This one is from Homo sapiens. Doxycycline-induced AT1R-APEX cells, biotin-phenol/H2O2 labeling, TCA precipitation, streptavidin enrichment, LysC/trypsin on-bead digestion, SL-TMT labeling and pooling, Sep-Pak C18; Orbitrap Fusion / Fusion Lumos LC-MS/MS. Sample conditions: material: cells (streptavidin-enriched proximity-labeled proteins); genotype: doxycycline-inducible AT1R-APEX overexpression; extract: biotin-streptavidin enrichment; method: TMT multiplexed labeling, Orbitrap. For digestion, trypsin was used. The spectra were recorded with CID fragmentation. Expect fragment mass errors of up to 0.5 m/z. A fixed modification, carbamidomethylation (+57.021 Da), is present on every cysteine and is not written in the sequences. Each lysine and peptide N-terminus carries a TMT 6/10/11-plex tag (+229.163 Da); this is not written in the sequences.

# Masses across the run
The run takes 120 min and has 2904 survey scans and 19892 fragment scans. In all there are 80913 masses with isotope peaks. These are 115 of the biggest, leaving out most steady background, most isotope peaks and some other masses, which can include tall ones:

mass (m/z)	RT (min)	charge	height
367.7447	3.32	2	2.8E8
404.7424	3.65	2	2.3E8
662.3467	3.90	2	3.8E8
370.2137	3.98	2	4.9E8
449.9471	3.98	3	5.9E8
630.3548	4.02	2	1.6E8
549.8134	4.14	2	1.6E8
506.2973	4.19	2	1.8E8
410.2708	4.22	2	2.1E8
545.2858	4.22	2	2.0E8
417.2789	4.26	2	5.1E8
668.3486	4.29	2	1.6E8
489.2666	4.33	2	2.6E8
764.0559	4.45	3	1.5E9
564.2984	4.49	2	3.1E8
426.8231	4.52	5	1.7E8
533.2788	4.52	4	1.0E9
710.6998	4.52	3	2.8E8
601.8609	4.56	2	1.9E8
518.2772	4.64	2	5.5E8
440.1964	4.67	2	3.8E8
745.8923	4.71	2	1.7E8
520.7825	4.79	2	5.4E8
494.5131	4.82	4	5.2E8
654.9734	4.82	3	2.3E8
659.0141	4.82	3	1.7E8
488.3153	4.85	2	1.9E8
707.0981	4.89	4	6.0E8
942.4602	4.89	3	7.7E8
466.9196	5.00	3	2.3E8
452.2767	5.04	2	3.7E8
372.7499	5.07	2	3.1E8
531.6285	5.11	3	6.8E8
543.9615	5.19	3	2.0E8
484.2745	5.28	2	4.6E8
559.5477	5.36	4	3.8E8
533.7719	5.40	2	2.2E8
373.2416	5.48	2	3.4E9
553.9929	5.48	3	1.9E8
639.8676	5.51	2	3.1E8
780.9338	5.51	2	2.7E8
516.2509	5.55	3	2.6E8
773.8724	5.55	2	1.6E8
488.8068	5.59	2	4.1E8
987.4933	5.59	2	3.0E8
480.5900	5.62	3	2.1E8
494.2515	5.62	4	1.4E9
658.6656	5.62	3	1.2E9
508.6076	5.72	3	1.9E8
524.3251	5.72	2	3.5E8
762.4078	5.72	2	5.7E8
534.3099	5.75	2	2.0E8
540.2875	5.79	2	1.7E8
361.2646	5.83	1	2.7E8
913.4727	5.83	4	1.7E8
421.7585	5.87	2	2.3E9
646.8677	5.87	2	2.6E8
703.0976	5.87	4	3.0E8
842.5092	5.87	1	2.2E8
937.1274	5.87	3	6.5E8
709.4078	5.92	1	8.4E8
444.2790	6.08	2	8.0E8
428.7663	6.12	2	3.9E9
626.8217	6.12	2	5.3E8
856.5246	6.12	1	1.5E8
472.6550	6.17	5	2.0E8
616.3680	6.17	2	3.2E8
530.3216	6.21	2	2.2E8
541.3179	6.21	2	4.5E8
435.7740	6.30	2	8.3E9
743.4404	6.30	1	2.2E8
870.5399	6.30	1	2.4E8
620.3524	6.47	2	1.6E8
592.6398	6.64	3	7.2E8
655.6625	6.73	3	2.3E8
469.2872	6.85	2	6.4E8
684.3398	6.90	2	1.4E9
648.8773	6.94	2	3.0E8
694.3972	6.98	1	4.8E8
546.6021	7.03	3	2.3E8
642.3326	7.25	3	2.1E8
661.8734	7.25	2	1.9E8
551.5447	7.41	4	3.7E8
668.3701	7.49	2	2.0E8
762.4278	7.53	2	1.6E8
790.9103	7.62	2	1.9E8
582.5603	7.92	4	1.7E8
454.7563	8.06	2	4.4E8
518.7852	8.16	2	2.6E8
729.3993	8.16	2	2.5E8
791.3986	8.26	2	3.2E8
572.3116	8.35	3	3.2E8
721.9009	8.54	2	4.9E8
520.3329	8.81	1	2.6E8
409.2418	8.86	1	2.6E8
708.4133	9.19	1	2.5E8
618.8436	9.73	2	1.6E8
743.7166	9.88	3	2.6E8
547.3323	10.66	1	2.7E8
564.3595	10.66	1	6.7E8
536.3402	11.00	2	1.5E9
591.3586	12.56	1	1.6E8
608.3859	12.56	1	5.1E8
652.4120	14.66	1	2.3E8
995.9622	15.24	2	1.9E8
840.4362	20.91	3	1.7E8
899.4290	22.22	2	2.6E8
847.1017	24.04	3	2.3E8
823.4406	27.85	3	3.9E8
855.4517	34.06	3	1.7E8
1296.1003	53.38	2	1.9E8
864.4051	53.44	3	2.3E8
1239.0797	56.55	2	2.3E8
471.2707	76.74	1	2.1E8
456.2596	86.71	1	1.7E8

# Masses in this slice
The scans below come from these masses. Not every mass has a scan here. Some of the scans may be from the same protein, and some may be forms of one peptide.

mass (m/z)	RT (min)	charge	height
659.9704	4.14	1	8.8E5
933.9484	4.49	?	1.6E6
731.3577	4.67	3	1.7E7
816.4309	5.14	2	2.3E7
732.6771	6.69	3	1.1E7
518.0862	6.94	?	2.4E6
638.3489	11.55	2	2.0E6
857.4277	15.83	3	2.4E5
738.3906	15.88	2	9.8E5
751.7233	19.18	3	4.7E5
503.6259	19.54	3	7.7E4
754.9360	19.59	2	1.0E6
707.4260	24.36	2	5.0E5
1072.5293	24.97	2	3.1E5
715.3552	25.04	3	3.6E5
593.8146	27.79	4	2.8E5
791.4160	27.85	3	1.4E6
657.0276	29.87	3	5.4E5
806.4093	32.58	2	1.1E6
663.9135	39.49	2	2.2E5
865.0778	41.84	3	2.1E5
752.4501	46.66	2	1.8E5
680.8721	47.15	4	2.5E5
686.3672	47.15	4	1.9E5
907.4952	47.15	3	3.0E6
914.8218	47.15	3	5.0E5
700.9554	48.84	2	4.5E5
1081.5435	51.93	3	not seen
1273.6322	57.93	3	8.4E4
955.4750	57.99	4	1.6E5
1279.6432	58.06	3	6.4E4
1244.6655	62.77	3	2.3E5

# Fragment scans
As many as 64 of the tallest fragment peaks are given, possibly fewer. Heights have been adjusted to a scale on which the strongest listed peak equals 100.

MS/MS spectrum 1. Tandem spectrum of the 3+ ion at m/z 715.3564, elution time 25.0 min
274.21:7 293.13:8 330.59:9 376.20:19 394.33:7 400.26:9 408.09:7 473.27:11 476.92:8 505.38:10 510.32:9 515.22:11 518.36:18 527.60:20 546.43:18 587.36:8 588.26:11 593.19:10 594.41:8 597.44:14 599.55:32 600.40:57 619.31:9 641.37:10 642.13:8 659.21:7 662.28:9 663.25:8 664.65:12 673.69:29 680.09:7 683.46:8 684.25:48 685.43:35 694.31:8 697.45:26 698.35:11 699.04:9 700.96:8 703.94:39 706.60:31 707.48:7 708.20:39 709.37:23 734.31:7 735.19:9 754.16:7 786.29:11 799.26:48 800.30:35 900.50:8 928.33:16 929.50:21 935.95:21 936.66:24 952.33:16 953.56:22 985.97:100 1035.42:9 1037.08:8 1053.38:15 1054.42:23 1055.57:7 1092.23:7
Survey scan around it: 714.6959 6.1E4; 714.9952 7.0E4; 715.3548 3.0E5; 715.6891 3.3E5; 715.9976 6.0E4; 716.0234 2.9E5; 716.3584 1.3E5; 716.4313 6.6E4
Possible identities: {"TYVDPFTYEDPNQAVR": "near certain"}
What each peak is:
m/z 799.26: y7
m/z 684.25: y6
m/z 708.20: b4
m/z 673.69: b9^2
m/z 709.37: b4+i
m/z 935.95: b14^2
m/z 546.43: y9^2
m/z 928.33: y8
m/z 952.33: b6
m/z 1053.38: b7
m/z 473.27: y4
m/z 593.19: b3
m/z 1035.42: b7-H2O
m/z 400.26: y7^2
m/z 900.50: b13^2
m/z 274.21: y2

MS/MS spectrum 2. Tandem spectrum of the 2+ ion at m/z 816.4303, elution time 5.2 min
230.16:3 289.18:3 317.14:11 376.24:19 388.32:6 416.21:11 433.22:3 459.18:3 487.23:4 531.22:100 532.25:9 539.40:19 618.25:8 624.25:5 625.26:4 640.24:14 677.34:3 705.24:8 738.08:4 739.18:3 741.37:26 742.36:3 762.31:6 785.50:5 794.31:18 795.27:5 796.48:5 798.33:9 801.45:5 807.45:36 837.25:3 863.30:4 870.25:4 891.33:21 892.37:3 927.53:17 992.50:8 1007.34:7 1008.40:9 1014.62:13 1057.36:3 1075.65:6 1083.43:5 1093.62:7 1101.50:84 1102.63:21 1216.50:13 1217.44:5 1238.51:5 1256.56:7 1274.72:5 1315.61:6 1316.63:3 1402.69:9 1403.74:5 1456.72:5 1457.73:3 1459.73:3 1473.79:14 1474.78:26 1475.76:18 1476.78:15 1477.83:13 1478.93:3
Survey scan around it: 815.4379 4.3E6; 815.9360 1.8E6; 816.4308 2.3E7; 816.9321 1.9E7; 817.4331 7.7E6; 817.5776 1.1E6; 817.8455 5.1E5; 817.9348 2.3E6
Possible identities: {"SVDSSGETTYK": "near certain"}
What each peak is:
m/z 531.22: b3
m/z 1101.50: y8
m/z 807.45: precursor-H2O^2
m/z 741.37: y4
m/z 1102.63: y8+i
m/z 891.33: b7
m/z 376.24: y1
m/z 539.40: y2
m/z 927.53: y6
m/z 640.24: y3
m/z 1014.62: y7
m/z 1216.50: y9
m/z 317.14: b1
m/z 416.21: b2
m/z 532.25: b3+i
m/z 705.24: b5
m/z 618.25: b4
m/z 992.50: b8
m/z 1256.56: b10
m/z 1315.61: y10
m/z 762.31: b6
m/z 388.32: a2
m/z 1083.43: y8-H2O
m/z 1238.51: b10-H2O
m/z 1217.44: y9+i
m/z 863.30: a7
m/z 892.37: b7+i
m/z 742.36: y4+i
m/z 677.34: a5
m/z 289.18: a1
m/z 1316.63: y10+i

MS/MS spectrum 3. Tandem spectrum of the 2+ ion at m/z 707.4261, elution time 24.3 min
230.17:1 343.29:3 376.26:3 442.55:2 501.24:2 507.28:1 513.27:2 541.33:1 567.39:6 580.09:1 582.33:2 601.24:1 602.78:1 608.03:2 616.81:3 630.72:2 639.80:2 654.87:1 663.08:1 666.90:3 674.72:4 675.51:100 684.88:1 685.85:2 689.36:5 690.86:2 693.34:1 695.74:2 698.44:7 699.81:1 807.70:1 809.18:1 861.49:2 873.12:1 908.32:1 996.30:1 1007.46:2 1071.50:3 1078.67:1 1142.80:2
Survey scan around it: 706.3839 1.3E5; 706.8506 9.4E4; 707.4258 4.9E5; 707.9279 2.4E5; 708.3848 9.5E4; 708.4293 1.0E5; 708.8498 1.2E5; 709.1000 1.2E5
Possible identities: {"IVVM[Oxidation]NNLLPR": "very likely"}
What each peak is:
m/z 698.44: precursor-H2O^2
m/z 1071.50: y9
m/z 343.29: b1
m/z 442.55: b2

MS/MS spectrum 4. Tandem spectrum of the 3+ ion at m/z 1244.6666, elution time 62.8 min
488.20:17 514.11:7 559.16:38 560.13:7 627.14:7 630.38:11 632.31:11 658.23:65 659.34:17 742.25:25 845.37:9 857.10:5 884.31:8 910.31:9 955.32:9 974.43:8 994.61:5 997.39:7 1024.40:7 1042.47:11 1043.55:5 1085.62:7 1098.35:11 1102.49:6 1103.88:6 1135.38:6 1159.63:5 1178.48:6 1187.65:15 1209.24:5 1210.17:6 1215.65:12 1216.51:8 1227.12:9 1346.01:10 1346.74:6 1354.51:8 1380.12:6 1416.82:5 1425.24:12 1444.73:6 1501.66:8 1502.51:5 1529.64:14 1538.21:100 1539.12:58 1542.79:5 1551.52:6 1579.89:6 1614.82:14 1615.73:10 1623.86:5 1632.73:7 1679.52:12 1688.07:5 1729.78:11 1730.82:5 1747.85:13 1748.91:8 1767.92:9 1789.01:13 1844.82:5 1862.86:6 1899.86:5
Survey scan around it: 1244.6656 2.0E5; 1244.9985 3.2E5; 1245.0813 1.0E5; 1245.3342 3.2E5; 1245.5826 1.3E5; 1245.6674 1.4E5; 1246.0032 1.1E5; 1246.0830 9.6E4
Possible identities: {"EEAVPEASPVTQAGASVITVETVIQENVGAQK, carrying a sodium ion in place of a proton (+21.982 Da) at an undetermined site": "toss-up"}
What each peak is:
m/z 1538.21: y28^2
m/z 658.23: b4
m/z 559.16: b3
m/z 488.20: b2
m/z 659.34: b4+i
m/z 1614.82: b30^2
m/z 1215.65: y9
m/z 1425.24: y26^2
m/z 630.38: a4
m/z 632.31: y4
m/z 1042.47: b8
m/z 1346.01: y24^2
m/z 955.32: b7
m/z 845.37: y6
m/z 974.43: y7
m/z 1501.66: b27^2
m/z 884.31: b6
m/z 1216.51: y9+i
m/z 560.13: b3+i
m/z 1085.62: y8-NH3
m/z 1102.49: y8
m/z 1862.86: y15-NH3
m/z 1043.55: b8+i

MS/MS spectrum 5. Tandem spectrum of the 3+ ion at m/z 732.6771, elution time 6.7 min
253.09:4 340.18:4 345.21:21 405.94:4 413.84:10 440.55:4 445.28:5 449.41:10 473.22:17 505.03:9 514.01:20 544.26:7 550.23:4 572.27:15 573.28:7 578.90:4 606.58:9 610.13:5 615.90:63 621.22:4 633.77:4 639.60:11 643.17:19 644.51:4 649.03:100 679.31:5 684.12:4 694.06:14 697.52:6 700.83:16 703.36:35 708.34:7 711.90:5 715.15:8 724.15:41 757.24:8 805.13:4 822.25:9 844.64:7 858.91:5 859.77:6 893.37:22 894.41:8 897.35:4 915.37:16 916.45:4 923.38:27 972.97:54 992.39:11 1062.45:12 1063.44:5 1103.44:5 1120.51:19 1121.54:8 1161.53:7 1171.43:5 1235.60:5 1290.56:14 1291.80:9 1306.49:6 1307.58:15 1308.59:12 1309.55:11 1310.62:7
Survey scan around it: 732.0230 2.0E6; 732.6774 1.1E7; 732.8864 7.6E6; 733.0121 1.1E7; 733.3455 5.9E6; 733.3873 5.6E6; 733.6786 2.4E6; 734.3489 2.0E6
Possible identities: {"GPGTHMSEPPHNNMQVYA": "very likely"}
What each peak is:
m/z 649.03: b16^3
m/z 615.90: b15^3
m/z 703.36: b17^3
m/z 923.38: b15^2
m/z 514.01: b8^2
m/z 694.06: y12^2
m/z 449.41: b7^2
m/z 822.25: y7-NH3
m/z 708.34: y6-NH3
m/z 858.91: b14^2
m/z 405.94: b6^2
m/z 897.35: b7
m/z 340.18: b5^2
m/z 253.09: y2

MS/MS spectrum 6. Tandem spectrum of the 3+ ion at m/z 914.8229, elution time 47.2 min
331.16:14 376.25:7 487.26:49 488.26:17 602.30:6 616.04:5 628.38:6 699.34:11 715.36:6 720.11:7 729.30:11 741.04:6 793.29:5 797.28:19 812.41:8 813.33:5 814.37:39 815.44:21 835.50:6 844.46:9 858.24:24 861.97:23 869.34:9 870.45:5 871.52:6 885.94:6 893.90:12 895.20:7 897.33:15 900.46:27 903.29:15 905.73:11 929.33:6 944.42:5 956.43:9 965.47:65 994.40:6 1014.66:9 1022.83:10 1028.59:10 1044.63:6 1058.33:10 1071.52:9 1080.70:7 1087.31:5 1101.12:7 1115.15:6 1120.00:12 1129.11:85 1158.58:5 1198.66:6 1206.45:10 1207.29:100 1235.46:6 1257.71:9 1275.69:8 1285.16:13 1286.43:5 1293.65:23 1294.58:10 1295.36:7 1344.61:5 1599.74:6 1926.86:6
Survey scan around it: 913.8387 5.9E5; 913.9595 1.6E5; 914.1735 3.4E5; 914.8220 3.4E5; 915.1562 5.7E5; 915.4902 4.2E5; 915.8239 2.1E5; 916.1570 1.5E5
Possible identities: {"TPSLALTPPQAEQEVDVLDVNVR with a sodium ion in place of a proton (+21.982 Da); the site is not settled": "very likely"}
What each peak is:
m/z 965.47: b16^2
m/z 487.26: y4
m/z 814.37: y7
m/z 815.44: y7+i
m/z 488.26: y4+i
m/z 331.16: b1
m/z 1285.16: b22^2
m/z 1120.00: b19-H2O^2 or b19-NH3^2
m/z 699.34: b5
m/z 729.30: b12^2
m/z 1028.59: y9
m/z 1206.45: y22^2
m/z 1058.33: y19^2
m/z 1022.83: y18^2
m/z 1071.52: b18^2
m/z 1014.66: b17^2
m/z 956.43: b16-H2O^2 or b16-NH3^2
m/z 812.41: b6
m/z 1275.69: b22-H2O^2
m/z 929.33: y8
m/z 602.30: y5
m/z 628.38: b4
m/z 715.36: y6
m/z 793.29: b13^2
m/z 1158.58: y21^2
m/z 813.33: b6+i

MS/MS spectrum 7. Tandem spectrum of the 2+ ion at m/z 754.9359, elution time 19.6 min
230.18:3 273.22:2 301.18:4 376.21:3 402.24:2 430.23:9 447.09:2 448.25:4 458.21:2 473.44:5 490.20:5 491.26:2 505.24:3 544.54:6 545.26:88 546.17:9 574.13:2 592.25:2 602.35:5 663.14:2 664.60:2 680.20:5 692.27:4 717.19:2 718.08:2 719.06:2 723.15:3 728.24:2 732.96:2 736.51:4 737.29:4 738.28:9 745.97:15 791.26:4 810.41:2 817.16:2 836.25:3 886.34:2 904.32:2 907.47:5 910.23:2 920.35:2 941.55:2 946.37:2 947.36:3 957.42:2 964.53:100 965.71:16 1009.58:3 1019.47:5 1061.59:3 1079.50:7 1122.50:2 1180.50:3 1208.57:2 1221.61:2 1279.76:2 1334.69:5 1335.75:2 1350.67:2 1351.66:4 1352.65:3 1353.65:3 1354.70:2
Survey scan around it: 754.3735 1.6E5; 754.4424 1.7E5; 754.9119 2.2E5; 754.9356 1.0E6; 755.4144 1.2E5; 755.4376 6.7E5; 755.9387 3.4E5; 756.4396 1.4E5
Possible identities: {"AEN[Deamidated]GPGPGVLVLR": "near certain"}
What each peak is:
m/z 964.53: y10
m/z 545.26: b3
m/z 965.71: y10+i
m/z 745.97: precursor-H2O^2
m/z 738.28: b6-H2O
m/z 546.17: b3+i
m/z 430.23: b2
m/z 1079.50: y11
m/z 602.35: b4
m/z 907.47: y9
m/z 1334.69: b12
m/z 301.18: b1
m/z 736.51: y7-NH3
m/z 1061.59: y11-H2O
m/z 1009.58: b9
m/z 1208.57: y12
m/z 810.41: y8
m/z 402.24: a2
m/z 273.22: a1
m/z 1221.61: b11
m/z 1335.75: b12+i

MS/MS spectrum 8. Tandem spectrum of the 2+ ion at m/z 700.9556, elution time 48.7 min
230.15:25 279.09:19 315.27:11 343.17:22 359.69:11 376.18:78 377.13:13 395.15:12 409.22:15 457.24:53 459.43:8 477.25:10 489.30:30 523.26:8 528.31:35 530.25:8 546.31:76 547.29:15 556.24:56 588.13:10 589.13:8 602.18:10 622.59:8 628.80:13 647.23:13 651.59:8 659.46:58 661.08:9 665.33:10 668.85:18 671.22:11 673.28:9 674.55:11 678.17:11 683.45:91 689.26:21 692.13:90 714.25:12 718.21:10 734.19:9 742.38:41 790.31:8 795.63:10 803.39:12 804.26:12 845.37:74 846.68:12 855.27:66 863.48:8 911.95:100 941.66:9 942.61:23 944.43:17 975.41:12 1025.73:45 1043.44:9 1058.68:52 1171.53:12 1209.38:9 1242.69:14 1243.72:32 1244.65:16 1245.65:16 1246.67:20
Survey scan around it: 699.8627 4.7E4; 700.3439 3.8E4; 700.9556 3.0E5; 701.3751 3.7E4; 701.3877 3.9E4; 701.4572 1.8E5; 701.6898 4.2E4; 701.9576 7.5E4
Possible identities: {"LNVWLGIK": "near certain"}
What each peak is:
m/z 692.13: precursor-H2O^2
m/z 376.18: y1
m/z 546.31: y3
m/z 845.37: y5
m/z 855.27: b5
m/z 659.46: y4
m/z 556.24: b3
m/z 457.24: b2
m/z 1058.68: y7
m/z 1025.73: b7
m/z 742.38: b4
m/z 528.31: a3
m/z 489.30: y2
m/z 343.17: b1
m/z 944.43: y6
m/z 547.29: y3+i
m/z 377.13: y1+i
m/z 315.27: a1

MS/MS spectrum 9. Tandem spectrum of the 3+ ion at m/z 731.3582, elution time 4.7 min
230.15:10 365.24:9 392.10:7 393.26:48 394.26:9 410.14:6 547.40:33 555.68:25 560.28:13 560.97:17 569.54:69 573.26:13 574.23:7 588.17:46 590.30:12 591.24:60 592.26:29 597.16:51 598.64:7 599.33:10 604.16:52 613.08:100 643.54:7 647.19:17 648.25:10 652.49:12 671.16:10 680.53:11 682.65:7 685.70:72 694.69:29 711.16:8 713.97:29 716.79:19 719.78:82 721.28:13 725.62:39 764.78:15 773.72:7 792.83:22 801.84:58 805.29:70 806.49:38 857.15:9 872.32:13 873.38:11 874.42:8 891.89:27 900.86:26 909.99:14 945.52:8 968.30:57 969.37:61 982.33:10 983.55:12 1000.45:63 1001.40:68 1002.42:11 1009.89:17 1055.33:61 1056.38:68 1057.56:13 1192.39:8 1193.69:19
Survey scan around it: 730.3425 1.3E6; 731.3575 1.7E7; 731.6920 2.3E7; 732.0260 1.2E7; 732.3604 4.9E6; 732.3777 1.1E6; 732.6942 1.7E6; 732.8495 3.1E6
Possible identities: {"YPTPPSQHSYASSNAAER": "near certain"}
What each peak is:
m/z 613.08: b9^2
m/z 805.29: y8
m/z 569.54: b8^2
m/z 1000.45: b7
m/z 1055.33: y10
m/z 591.24: b3
m/z 801.84: y15^2
m/z 968.30: y9
m/z 597.16: y11^2
m/z 393.26: b1 or b5^2
m/z 725.62: precursor-H2O^3
m/z 592.26: b3+i
m/z 647.19: y6
m/z 1009.89: b17^2
m/z 764.78: b12-NH3^2 or b12-H2O^2
m/z 560.28: y5
m/z 721.28: b11-NH3^2 or b11-H2O^2
m/z 573.26: b3-H2O
m/z 872.32: b6
m/z 365.24: a1
m/z 1192.39: y11
m/z 773.72: b12^2

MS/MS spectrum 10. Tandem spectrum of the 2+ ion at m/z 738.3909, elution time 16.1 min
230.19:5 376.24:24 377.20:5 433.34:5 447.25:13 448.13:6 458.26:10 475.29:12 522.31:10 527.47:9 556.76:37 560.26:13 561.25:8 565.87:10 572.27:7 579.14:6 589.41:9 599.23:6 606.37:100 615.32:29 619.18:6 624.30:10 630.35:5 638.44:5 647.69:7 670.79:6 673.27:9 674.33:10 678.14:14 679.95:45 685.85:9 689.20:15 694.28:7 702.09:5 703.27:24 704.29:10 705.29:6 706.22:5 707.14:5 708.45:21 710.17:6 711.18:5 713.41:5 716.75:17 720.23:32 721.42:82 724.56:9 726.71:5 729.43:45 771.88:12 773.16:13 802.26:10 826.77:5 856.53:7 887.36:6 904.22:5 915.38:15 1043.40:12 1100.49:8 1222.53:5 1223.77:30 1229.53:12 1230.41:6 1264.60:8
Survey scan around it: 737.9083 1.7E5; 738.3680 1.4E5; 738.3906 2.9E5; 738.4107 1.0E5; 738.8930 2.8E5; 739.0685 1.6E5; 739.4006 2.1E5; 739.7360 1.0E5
Possible identities: {"AQMNQIQSVEV": "very likely"}
What each peak is:
m/z 729.43: precursor-H2O^2
m/z 915.38: b6
m/z 560.26: b3
m/z 1043.40: b7
m/z 1229.53: b9
m/z 674.33: y6 or b4
m/z 802.26: y7 or b5
m/z 561.25: y5
m/z 1230.41: b9+i
m/z 887.36: a6
m/z 433.34: y4

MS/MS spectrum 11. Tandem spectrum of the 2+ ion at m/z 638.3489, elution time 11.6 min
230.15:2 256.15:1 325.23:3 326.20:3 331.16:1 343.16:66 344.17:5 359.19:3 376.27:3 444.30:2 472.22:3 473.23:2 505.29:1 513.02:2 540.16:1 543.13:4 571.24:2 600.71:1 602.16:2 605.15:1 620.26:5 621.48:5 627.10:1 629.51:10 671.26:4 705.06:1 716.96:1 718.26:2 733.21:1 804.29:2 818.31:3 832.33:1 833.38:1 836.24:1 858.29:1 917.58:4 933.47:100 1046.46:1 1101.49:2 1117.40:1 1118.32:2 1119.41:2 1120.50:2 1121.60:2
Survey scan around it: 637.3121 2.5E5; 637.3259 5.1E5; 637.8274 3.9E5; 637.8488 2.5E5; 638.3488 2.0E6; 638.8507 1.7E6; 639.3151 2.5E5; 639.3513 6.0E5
Possible identities: {"ELAQFDPAR": "near certain"}
What each peak is:
m/z 933.47: b6
m/z 343.16: y3
m/z 629.51: precursor-H2O^2
m/z 543.13: b3
m/z 917.58: y8
m/z 671.26: b4
m/z 359.19: b1
m/z 472.22: b2
m/z 325.23: y3-H2O
m/z 818.31: b5
m/z 444.30: a2
m/z 1101.49: b8
m/z 804.29: y7

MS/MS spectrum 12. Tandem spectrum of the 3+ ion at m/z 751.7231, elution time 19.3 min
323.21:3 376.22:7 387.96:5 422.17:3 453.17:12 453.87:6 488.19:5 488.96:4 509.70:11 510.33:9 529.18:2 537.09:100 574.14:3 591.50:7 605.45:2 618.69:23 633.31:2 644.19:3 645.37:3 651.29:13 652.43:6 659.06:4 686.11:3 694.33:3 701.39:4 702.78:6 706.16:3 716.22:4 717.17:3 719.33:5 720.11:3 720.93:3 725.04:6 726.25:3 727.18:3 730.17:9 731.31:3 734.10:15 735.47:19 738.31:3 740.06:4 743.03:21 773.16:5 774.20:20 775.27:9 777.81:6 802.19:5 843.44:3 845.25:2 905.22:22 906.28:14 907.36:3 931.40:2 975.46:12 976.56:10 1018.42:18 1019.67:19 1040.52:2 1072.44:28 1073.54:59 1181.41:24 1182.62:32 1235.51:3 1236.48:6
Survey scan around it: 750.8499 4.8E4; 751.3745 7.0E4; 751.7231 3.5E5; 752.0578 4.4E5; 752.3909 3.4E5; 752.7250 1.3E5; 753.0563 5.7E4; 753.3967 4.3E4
Possible identities: {"DTQAEMIYPPQVPEHLR": "near certain"}
What each peak is:
m/z 537.09: y9^2 or y13^3
m/z 1072.44: y9
m/z 1181.41: b8
m/z 618.69: y10^2
m/z 905.22: b6
m/z 774.20: b5
m/z 1018.42: b7
m/z 906.28: b6+i
m/z 651.29: y5
m/z 975.46: y8
m/z 453.17: b6^2
m/z 509.70: b7^2
m/z 775.27: b5+i
m/z 652.43: y5+i
m/z 1235.51: y10
m/z 574.14: b3
m/z 645.37: b4
m/z 633.31: y5-H2O

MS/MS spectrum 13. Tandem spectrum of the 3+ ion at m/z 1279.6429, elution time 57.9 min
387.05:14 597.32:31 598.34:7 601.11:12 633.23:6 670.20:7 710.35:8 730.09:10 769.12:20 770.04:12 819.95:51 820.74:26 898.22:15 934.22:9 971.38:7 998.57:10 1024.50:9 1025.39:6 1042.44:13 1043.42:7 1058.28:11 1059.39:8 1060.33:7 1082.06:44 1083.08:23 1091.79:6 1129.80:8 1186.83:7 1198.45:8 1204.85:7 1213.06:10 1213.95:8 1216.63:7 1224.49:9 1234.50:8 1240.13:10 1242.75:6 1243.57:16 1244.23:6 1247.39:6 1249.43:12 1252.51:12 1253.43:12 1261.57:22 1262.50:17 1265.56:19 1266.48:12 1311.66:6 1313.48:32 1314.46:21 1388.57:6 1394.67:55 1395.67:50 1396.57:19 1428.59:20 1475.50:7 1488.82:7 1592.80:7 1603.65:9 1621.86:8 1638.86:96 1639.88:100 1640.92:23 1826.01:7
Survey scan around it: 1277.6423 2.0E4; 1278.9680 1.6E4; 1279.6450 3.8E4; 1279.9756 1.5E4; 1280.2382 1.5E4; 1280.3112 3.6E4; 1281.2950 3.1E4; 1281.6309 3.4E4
Possible identities: {"LPEPEELDLEPENM[Oxidation]ESVPLDPSASSSSLPLPDR isolated at M+2": "very likely"}
What each peak is:
m/z 1639.88: y16+i
m/z 1638.86: y16
m/z 1394.67: b10
m/z 819.95: y16^2
m/z 1395.67: b10+i
m/z 1313.48: y13
m/z 597.32: y5
m/z 1261.57: b20^2
m/z 1314.46: y13+i
m/z 1428.59: y14
m/z 1265.56: b9
m/z 387.05: y3
m/z 1252.51: b20-H2O^2
m/z 1266.48: b9+i
m/z 1058.28: y10
m/z 1198.45: y12-H2O
m/z 710.35: y6
m/z 1059.39: y10+i
m/z 1621.86: y16-NH3
m/z 598.34: y5+i
m/z 1592.80: a12
m/z 971.38: y9
m/z 1216.63: y12
m/z 633.23: b9^2

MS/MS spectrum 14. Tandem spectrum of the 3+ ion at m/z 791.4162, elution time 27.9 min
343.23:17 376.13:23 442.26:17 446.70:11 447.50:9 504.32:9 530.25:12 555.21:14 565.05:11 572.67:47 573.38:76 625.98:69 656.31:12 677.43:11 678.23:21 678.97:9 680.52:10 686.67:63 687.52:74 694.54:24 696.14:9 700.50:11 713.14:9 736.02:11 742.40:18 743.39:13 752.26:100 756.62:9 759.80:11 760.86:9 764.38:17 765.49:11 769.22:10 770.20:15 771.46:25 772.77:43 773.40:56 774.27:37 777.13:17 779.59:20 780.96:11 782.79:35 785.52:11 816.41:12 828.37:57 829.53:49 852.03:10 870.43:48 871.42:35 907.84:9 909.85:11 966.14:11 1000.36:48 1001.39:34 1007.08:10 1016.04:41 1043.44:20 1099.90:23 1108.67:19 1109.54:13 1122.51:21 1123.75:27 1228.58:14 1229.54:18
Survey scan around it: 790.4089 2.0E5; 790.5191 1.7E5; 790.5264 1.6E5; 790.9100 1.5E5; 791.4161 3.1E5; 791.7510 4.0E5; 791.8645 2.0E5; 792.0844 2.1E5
Possible identities: {"IVITGDGDIDHDQALAQAIR with a sodium ion in place of a proton (+21.982 Da); the site is not settled": "very likely"}
What each peak is:
m/z 752.26: b12^2
m/z 686.67: y12^2
m/z 828.37: b6
m/z 870.43: y8
m/z 1000.36: b8
m/z 572.67: y10^2
m/z 772.77: y14^2
m/z 871.42: y8+i
m/z 1001.39: b8+i
m/z 1099.90: b19^2
m/z 1043.44: b18^2
m/z 742.40: y7
m/z 343.23: b1
m/z 442.26: b2
m/z 555.21: b3
m/z 1228.58: b10
m/z 656.31: b4
m/z 909.85: y17^2
m/z 785.52: precursor-H2O^3
m/z 966.14: y18^2
m/z 907.84: b15^2
m/z 504.32: y9^2

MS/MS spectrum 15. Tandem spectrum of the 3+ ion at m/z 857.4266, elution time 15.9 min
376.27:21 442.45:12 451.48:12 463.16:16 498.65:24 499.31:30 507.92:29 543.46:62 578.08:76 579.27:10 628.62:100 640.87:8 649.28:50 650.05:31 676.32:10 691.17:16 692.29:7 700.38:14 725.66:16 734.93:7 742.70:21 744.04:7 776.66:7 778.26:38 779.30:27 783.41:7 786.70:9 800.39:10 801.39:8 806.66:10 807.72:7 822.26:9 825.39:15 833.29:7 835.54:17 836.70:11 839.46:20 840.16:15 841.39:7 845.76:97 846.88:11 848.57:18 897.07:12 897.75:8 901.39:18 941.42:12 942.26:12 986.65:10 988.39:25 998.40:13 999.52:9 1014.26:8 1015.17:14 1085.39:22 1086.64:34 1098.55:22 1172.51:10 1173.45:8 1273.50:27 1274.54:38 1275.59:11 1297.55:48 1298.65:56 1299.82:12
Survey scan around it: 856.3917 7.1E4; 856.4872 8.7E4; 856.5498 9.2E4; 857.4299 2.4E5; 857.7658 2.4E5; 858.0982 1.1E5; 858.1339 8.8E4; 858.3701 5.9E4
Possible identities: {"CSPPETLASTPDSGYSIDSK": "near certain"}
What each peak is:
m/z 578.08: y3
m/z 543.46: y8^2 or b8^2
m/z 649.28: y10^2
m/z 1297.55: y10
m/z 778.26: y5
m/z 1273.50: b10
m/z 1085.39: y8 or b8
m/z 376.27: y1
m/z 901.39: b6
m/z 835.54: y14^2
m/z 463.16: y2
m/z 691.17: y4
m/z 998.40: y7
m/z 897.07: b15^2
m/z 941.42: y6
m/z 800.39: b5
m/z 1172.51: b9
m/z 579.27: y3+i
m/z 786.70: b13^2
m/z 999.52: y7+i
m/z 1014.26: b7
m/z 1173.45: b9+i
m/z 692.29: y4+i

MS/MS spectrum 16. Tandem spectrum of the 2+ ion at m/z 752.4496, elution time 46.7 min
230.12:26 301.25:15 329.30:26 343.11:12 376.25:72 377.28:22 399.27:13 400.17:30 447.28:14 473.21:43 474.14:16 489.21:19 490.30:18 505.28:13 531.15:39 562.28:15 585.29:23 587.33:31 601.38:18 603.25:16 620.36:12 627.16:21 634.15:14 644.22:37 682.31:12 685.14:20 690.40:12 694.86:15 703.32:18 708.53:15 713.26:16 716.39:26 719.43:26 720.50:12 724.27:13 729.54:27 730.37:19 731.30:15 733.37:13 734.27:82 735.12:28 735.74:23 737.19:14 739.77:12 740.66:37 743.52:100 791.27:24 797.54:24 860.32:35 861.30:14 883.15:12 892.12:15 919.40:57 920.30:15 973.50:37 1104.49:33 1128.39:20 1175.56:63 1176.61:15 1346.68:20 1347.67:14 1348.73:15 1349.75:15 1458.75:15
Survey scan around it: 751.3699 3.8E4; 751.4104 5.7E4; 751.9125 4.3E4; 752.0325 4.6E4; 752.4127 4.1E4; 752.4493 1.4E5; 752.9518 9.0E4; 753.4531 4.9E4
Possible identities: {"VAMLFQPTVLR": "near certain"}
What each peak is:
m/z 743.52: precursor-H2O^2
m/z 1175.56: y10
m/z 919.40: b6
m/z 531.15: b3
m/z 644.22: b4
m/z 973.50: y8
m/z 860.32: y7
m/z 1104.49: y9
m/z 400.17: b2
m/z 791.27: b5
m/z 585.29: y5
m/z 713.26: y6
m/z 1176.61: y10+i
m/z 301.25: a1
m/z 920.30: b6+i
m/z 861.30: y7+i

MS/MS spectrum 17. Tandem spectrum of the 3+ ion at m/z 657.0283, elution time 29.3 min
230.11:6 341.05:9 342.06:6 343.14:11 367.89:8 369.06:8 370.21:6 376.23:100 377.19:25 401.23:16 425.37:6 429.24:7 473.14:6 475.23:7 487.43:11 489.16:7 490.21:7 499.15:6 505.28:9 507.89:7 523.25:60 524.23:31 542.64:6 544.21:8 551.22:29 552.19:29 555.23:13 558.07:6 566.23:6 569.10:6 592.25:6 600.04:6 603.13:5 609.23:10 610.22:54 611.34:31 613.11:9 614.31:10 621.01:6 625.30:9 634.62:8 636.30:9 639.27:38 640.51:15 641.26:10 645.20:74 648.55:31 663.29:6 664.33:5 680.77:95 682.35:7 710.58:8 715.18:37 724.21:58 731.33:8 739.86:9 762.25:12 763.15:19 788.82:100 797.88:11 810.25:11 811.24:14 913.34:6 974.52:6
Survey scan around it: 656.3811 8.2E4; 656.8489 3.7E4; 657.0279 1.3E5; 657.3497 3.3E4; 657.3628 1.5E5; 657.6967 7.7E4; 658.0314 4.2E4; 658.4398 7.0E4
Possible identities: {"LPSSPVYEDAASFK": "near certain"}
What each peak is:
m/z 376.23: y1
m/z 680.77: b11^2
m/z 645.20: b10^2
m/z 523.25: y2
m/z 724.21: b12^2
m/z 610.22: y3
m/z 552.19: b8^2
m/z 377.19: y1+i
m/z 797.88: b13^2
m/z 487.43: b7^2
m/z 343.14: b1
m/z 810.25: b6
m/z 609.23: b9^2
m/z 614.31: b4
m/z 505.28: y2-H2O
m/z 341.05: y4^2
m/z 663.29: y4-H2O
m/z 592.25: y3-H2O

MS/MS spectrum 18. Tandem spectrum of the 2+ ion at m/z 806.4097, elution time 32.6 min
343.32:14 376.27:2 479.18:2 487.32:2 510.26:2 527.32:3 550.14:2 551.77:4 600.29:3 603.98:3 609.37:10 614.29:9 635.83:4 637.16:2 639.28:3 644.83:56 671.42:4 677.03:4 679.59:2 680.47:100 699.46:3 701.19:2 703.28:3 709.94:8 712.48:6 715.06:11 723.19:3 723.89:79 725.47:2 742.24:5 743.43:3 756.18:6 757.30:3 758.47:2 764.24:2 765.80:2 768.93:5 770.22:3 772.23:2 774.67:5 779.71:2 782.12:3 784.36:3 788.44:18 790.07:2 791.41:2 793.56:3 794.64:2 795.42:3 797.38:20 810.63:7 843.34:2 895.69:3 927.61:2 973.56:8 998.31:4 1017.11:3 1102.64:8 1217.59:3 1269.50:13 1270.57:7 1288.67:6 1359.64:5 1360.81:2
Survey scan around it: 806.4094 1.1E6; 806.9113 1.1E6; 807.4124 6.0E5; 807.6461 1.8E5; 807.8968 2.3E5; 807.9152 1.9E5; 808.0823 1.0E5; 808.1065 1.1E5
Against scan 17, the neutral mass is about 357.26 Da lighter. Recurring here: scan 17's b1, b4 and b6.
Possible identities: {"LPSSPVYEDAASF": "near certain"}
What each peak is:
m/z 797.38: precursor-H2O^2
m/z 343.32: b1
m/z 1269.50: y12
m/z 614.29: b4
m/z 973.56: b7
m/z 1102.64: b8
m/z 810.63: b6
m/z 1288.67: b10
m/z 1359.64: b11
m/z 998.31: y9
m/z 1217.59: b9
m/z 639.28: y6
m/z 784.36: y7-H2O
m/z 527.32: b3
m/z 510.26: y5
m/z 1360.81: b11+i

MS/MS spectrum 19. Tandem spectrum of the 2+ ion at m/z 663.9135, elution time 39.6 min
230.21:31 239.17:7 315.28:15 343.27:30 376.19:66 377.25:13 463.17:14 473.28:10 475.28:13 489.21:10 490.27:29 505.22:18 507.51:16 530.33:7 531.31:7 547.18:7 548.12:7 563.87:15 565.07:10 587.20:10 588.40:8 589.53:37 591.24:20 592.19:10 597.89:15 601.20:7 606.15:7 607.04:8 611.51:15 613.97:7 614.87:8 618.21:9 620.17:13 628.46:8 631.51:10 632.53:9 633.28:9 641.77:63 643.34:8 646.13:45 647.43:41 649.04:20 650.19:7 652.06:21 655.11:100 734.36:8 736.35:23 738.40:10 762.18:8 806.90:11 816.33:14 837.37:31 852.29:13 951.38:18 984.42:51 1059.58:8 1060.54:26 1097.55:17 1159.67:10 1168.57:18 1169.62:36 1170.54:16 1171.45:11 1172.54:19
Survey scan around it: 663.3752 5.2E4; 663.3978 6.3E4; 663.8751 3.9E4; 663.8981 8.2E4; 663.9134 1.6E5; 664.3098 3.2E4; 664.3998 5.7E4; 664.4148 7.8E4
Possible identities: {"LFTFNVK": "near certain"}
What each peak is:
m/z 655.11: precursor-H2O^2
m/z 376.19: y1
m/z 984.42: y6
m/z 837.37: y5
m/z 343.27: b1
m/z 490.27: b2
m/z 736.35: y4
m/z 591.24: b3
m/z 951.38: b6
m/z 315.28: a1
m/z 475.28: y2
m/z 852.29: b5
m/z 377.25: y1+i
m/z 592.19: b3+i
m/z 738.40: b4

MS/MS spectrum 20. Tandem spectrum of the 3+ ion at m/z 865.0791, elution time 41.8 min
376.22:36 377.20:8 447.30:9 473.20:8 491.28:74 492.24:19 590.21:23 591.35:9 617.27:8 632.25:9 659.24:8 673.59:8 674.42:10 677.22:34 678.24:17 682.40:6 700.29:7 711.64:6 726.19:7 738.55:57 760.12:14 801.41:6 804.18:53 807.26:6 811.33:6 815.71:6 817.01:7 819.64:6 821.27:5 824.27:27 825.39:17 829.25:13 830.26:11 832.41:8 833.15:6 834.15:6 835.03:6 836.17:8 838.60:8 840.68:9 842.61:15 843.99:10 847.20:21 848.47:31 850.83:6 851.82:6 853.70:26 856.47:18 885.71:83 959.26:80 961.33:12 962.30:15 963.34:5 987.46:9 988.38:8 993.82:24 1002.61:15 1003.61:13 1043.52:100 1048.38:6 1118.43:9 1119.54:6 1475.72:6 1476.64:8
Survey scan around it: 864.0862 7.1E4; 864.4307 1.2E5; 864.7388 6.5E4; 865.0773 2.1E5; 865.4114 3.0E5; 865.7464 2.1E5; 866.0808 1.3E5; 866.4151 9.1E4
Possible identities: {"ENNIEECDLEMYFSVDK": "near certain"}
What each peak is:
m/z 885.71: b12^2
m/z 959.26: b13^2
m/z 491.28: y2
m/z 738.55: y10^2 or b10^2
m/z 804.18: b11^2
m/z 376.22: y1
m/z 677.22: y4
m/z 824.27: y5
m/z 993.82: b14-H2O^2 or b14-NH3^2
m/z 590.21: y3
m/z 492.24: y2+i
m/z 825.39: y5+i
m/z 678.24: y4+i
m/z 1002.61: b14^2
m/z 829.25: b5
m/z 987.46: y6
m/z 1118.43: y7 or b7
m/z 591.35: y3+i
m/z 377.20: y1+i
m/z 673.59: b9^2
m/z 473.20: b2 or y2-H2O
m/z 659.24: y4-H2O
m/z 617.27: b8^2
m/z 700.29: b4
m/z 807.26: y5-NH3
m/z 1475.72: y10
m/z 811.33: b5-H2O

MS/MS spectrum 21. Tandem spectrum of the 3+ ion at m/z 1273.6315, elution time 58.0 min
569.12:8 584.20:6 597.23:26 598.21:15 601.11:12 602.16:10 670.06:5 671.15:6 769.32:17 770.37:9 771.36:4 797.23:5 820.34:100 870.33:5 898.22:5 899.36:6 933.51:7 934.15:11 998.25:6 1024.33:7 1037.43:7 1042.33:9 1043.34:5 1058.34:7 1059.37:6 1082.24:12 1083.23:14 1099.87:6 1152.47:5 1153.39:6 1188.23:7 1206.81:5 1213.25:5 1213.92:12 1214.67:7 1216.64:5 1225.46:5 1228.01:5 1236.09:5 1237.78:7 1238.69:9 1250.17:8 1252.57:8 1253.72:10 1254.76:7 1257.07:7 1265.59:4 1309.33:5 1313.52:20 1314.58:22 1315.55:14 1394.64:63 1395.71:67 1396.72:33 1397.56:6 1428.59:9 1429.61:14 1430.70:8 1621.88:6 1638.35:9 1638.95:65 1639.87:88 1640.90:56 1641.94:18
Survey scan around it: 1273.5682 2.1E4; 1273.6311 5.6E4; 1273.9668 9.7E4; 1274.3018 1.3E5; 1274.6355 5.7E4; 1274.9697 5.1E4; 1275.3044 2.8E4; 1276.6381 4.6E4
Possible identities: {"LPEPEELDLEPENMESVPLDPSASSSSLPLPDR": "very likely"}
What each peak is:
m/z 820.34: y16^2
m/z 1395.71: b10+i
m/z 1638.95: y16
m/z 1394.64: b10
m/z 597.23: y5
m/z 1313.52: y13
m/z 1082.24: b17-H2O^2
m/z 1253.72: b20^2
m/z 1428.59: y14
m/z 569.12: b3
m/z 1037.43: b7
m/z 1058.34: y10
m/z 1099.87: y21^2
m/z 1216.64: y12
m/z 1213.25: y23^2
m/z 1152.47: b8
m/z 797.23: y7
m/z 1265.59: b9

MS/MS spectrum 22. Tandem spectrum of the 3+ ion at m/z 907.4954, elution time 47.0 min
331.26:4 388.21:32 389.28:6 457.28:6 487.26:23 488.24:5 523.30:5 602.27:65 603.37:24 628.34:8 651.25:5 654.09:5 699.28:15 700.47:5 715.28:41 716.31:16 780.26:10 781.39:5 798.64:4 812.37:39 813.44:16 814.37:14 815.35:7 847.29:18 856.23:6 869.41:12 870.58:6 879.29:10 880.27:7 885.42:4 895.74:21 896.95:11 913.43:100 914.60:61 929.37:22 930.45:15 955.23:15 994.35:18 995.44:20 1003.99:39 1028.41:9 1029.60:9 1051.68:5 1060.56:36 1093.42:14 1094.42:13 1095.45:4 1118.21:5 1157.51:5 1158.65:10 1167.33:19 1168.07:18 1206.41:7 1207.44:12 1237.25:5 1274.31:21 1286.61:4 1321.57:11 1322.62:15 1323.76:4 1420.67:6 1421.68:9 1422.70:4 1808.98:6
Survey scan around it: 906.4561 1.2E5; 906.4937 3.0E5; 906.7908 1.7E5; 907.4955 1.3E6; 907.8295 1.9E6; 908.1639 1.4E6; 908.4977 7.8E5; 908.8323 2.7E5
Compared with scan 6, the neutral mass is about 21.98 Da lighter. Shared peaks include that scan's b5, b6, y4, y5, y6, y7, y8 and y9. Moved by the same mass, divided by the ion's charge: that scan's b17^2 to 1003.99, b18^2 to 1060.56.
Possible identities: {"TPSLALTPPQAEQEVDVLDVNVR": "near certain"}
What each peak is:
m/z 913.43: b7
m/z 602.27: y5
m/z 914.60: b7+i
m/z 715.28: y6
m/z 1003.99: b17^2
m/z 812.37: b6
m/z 1060.56: b18^2
m/z 388.21: y3
m/z 603.37: y5+i
m/z 487.26: y4
m/z 929.37: y8
m/z 1167.33: b20^2
m/z 994.35: b17-H2O^2
m/z 813.44: b6+i
m/z 716.31: y6+i
m/z 930.45: y8+i
m/z 955.23: y17^2
m/z 699.28: b5
m/z 814.37: y7
m/z 1028.41: y9
m/z 628.34: b4
m/z 815.35: y7+i
m/z 389.28: y3+i
m/z 457.28: b7^2
m/z 488.24: y4+i
m/z 700.47: b5+i
m/z 1157.51: y10
m/z 331.26: b1
m/z 885.42: a7

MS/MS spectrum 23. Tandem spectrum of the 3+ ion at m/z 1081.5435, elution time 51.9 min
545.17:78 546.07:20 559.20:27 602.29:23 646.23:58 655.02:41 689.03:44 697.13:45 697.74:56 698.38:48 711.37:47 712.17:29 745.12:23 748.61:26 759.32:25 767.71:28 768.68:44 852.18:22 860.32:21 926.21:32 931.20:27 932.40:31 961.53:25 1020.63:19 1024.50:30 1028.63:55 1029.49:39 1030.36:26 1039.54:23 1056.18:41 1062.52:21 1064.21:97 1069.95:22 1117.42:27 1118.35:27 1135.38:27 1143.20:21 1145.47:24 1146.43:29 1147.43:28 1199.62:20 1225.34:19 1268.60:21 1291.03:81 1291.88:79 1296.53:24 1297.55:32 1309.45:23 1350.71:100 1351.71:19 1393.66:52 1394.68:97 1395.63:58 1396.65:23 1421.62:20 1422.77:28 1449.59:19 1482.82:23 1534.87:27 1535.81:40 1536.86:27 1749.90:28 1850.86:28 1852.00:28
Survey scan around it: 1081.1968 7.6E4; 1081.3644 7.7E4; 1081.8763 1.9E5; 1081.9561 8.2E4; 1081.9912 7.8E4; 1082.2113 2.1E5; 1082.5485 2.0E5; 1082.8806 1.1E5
Possible identities: {"DVDWGEVDYLIVDTPPGTSDEHLSVVR": "very likely"}
What each peak is:
m/z 697.74: y13^2
m/z 1393.66: y13
m/z 1534.87: b26^2 or b11
m/z 559.20: b3
m/z 1296.53: y12
m/z 1145.47: b8
m/z 1199.62: y11
m/z 1421.62: b10
m/z 1449.59: y26^2

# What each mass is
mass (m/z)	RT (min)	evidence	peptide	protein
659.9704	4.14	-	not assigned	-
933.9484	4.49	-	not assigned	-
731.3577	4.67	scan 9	YPTPPSQHSYASSNAAER	NOTCH2
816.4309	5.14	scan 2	SVDSSGETTYK	PIP5K1A
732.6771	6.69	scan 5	GPGTHMSEPPHNNMQVYA	NOTCH2
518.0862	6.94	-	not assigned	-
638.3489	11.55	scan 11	ELAQFDPAR	ILDR2
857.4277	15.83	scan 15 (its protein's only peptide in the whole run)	CSPPETLASTPDSGYSIDSK	FRYL (rests on one peptide)
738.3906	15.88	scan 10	AQMNQIQSVEV	a variant or close relative of EPHB2
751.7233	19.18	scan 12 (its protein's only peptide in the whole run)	DTQAEMIYPPQVPEHLR	PTGS2 (rests on one peptide)
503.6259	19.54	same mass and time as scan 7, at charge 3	AEN[Deamidated]GPGPGVLVLR	IGF1R
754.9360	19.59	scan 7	AEN[Deamidated]GPGPGVLVLR	IGF1R
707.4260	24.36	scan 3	IVVM[Oxidation]NNLLPR	PIP5K1A (or a close relative)
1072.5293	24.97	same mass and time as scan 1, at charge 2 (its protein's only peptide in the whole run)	TYVDPFTYEDPNQAVR	EPHA4 (rests on one peptide)
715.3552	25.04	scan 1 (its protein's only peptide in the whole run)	TYVDPFTYEDPNQAVR	EPHA4 (rests on one peptide)
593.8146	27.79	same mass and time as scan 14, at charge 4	IVITGDGDIDHDQALAQAIR with a sodium ion in place of a proton (+21.982 Da); the site is not settled	EPB41L2
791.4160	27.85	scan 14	IVITGDGDIDHDQALAQAIR with a sodium ion in place of a proton (+21.982 Da); the site is not settled	EPB41L2
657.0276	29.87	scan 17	LPSSPVYEDAASFK	CTTN
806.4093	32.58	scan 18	LPSSPVYEDAASF	CTTN
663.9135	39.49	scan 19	LFTFNVK	EPB41L2
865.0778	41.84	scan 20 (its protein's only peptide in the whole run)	ENNIEECDLEMYFSVDK	ITCH (rests on one peptide)
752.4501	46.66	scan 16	VAMLFQPTVLR	ILDR2
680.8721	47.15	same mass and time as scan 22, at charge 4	TPSLALTPPQAEQEVDVLDVNVR	NOTCH2
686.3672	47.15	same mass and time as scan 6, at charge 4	TPSLALTPPQAEQEVDVLDVNVR + a sodium ion in place of a proton (+21.982 Da) (site open)	NOTCH2
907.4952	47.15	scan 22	TPSLALTPPQAEQEVDVLDVNVR	NOTCH2
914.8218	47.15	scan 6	TPSLALTPPQAEQEVDVLDVNVR plus a sodium ion in place of a proton (+21.982 Da), site not determined	NOTCH2
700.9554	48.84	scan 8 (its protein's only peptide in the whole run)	LNVWLGIK	PIK3R3 (rests on one peptide)
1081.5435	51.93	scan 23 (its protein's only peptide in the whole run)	DVDWGEVDYLIVDTPPGTSDEHLSVVR	NUBP1 (rests on one peptide)
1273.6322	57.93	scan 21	LPEPEELDLEPENMESVPLDPSASSSSLPLPDR	IGF1R
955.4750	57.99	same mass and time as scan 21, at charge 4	LPEPEELDLEPENMESVPLDPSASSSSLPLPDR	IGF1R
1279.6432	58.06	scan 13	LPEPEELDLEPENM[Oxidation]ESVPLDPSASSSSLPLPDR isolated at M+2	IGF1R
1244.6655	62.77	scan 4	EEAVPEASPVTQAGASVITVETVIQENVGAQK and a sodium ion in place of a proton (+21.982 Da), position not fixed by the fragments (only a guess)	EPB41L2, if the peptide is right

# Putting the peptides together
- Scans 2 and 3: 2 peptides of Phosphatidylinositol 4-phosphate 5-kinase type-1 alpha (PIP5K1A, Q99755). These scans cover residues 68-78 and 241-250 of its 562 residues. 1 of the peptides could also come from a close relative.
- Scans 5, 6, 9 and 22: 3 peptides of Neurogenic locus notch homolog protein 2 (NOTCH2, Q04721). These scans cover residues 1802-1824, 2383-2400 and 2454-2471 of its 2471 residues.
- Scans 7, 13 and 21: 2 peptides of Insulin-like growth factor 1 receptor (IGF1R, P08069). These scans cover residues 1287-1319 and 1325-1337 of its 1367 residues.
- Scans 11 and 16: 2 peptides of Immunoglobulin-like domain-containing receptor 2 (ILDR2, Q71H61). These scans cover residues 31-41 and 318-326 of its 639 residues.
- Scans 14 and 19: 2 peptides of Band 4.1-like protein 2 (EPB41L2, O43491). These scans cover residues 289-295 and 958-977 of its 1005 residues. Scan 4 may belong here too.
- Scans 17 and 18: 2 peptides of Src substrate cortactin (CTTN, Q14247). These scans cover residues 415-428 of its 550 residues.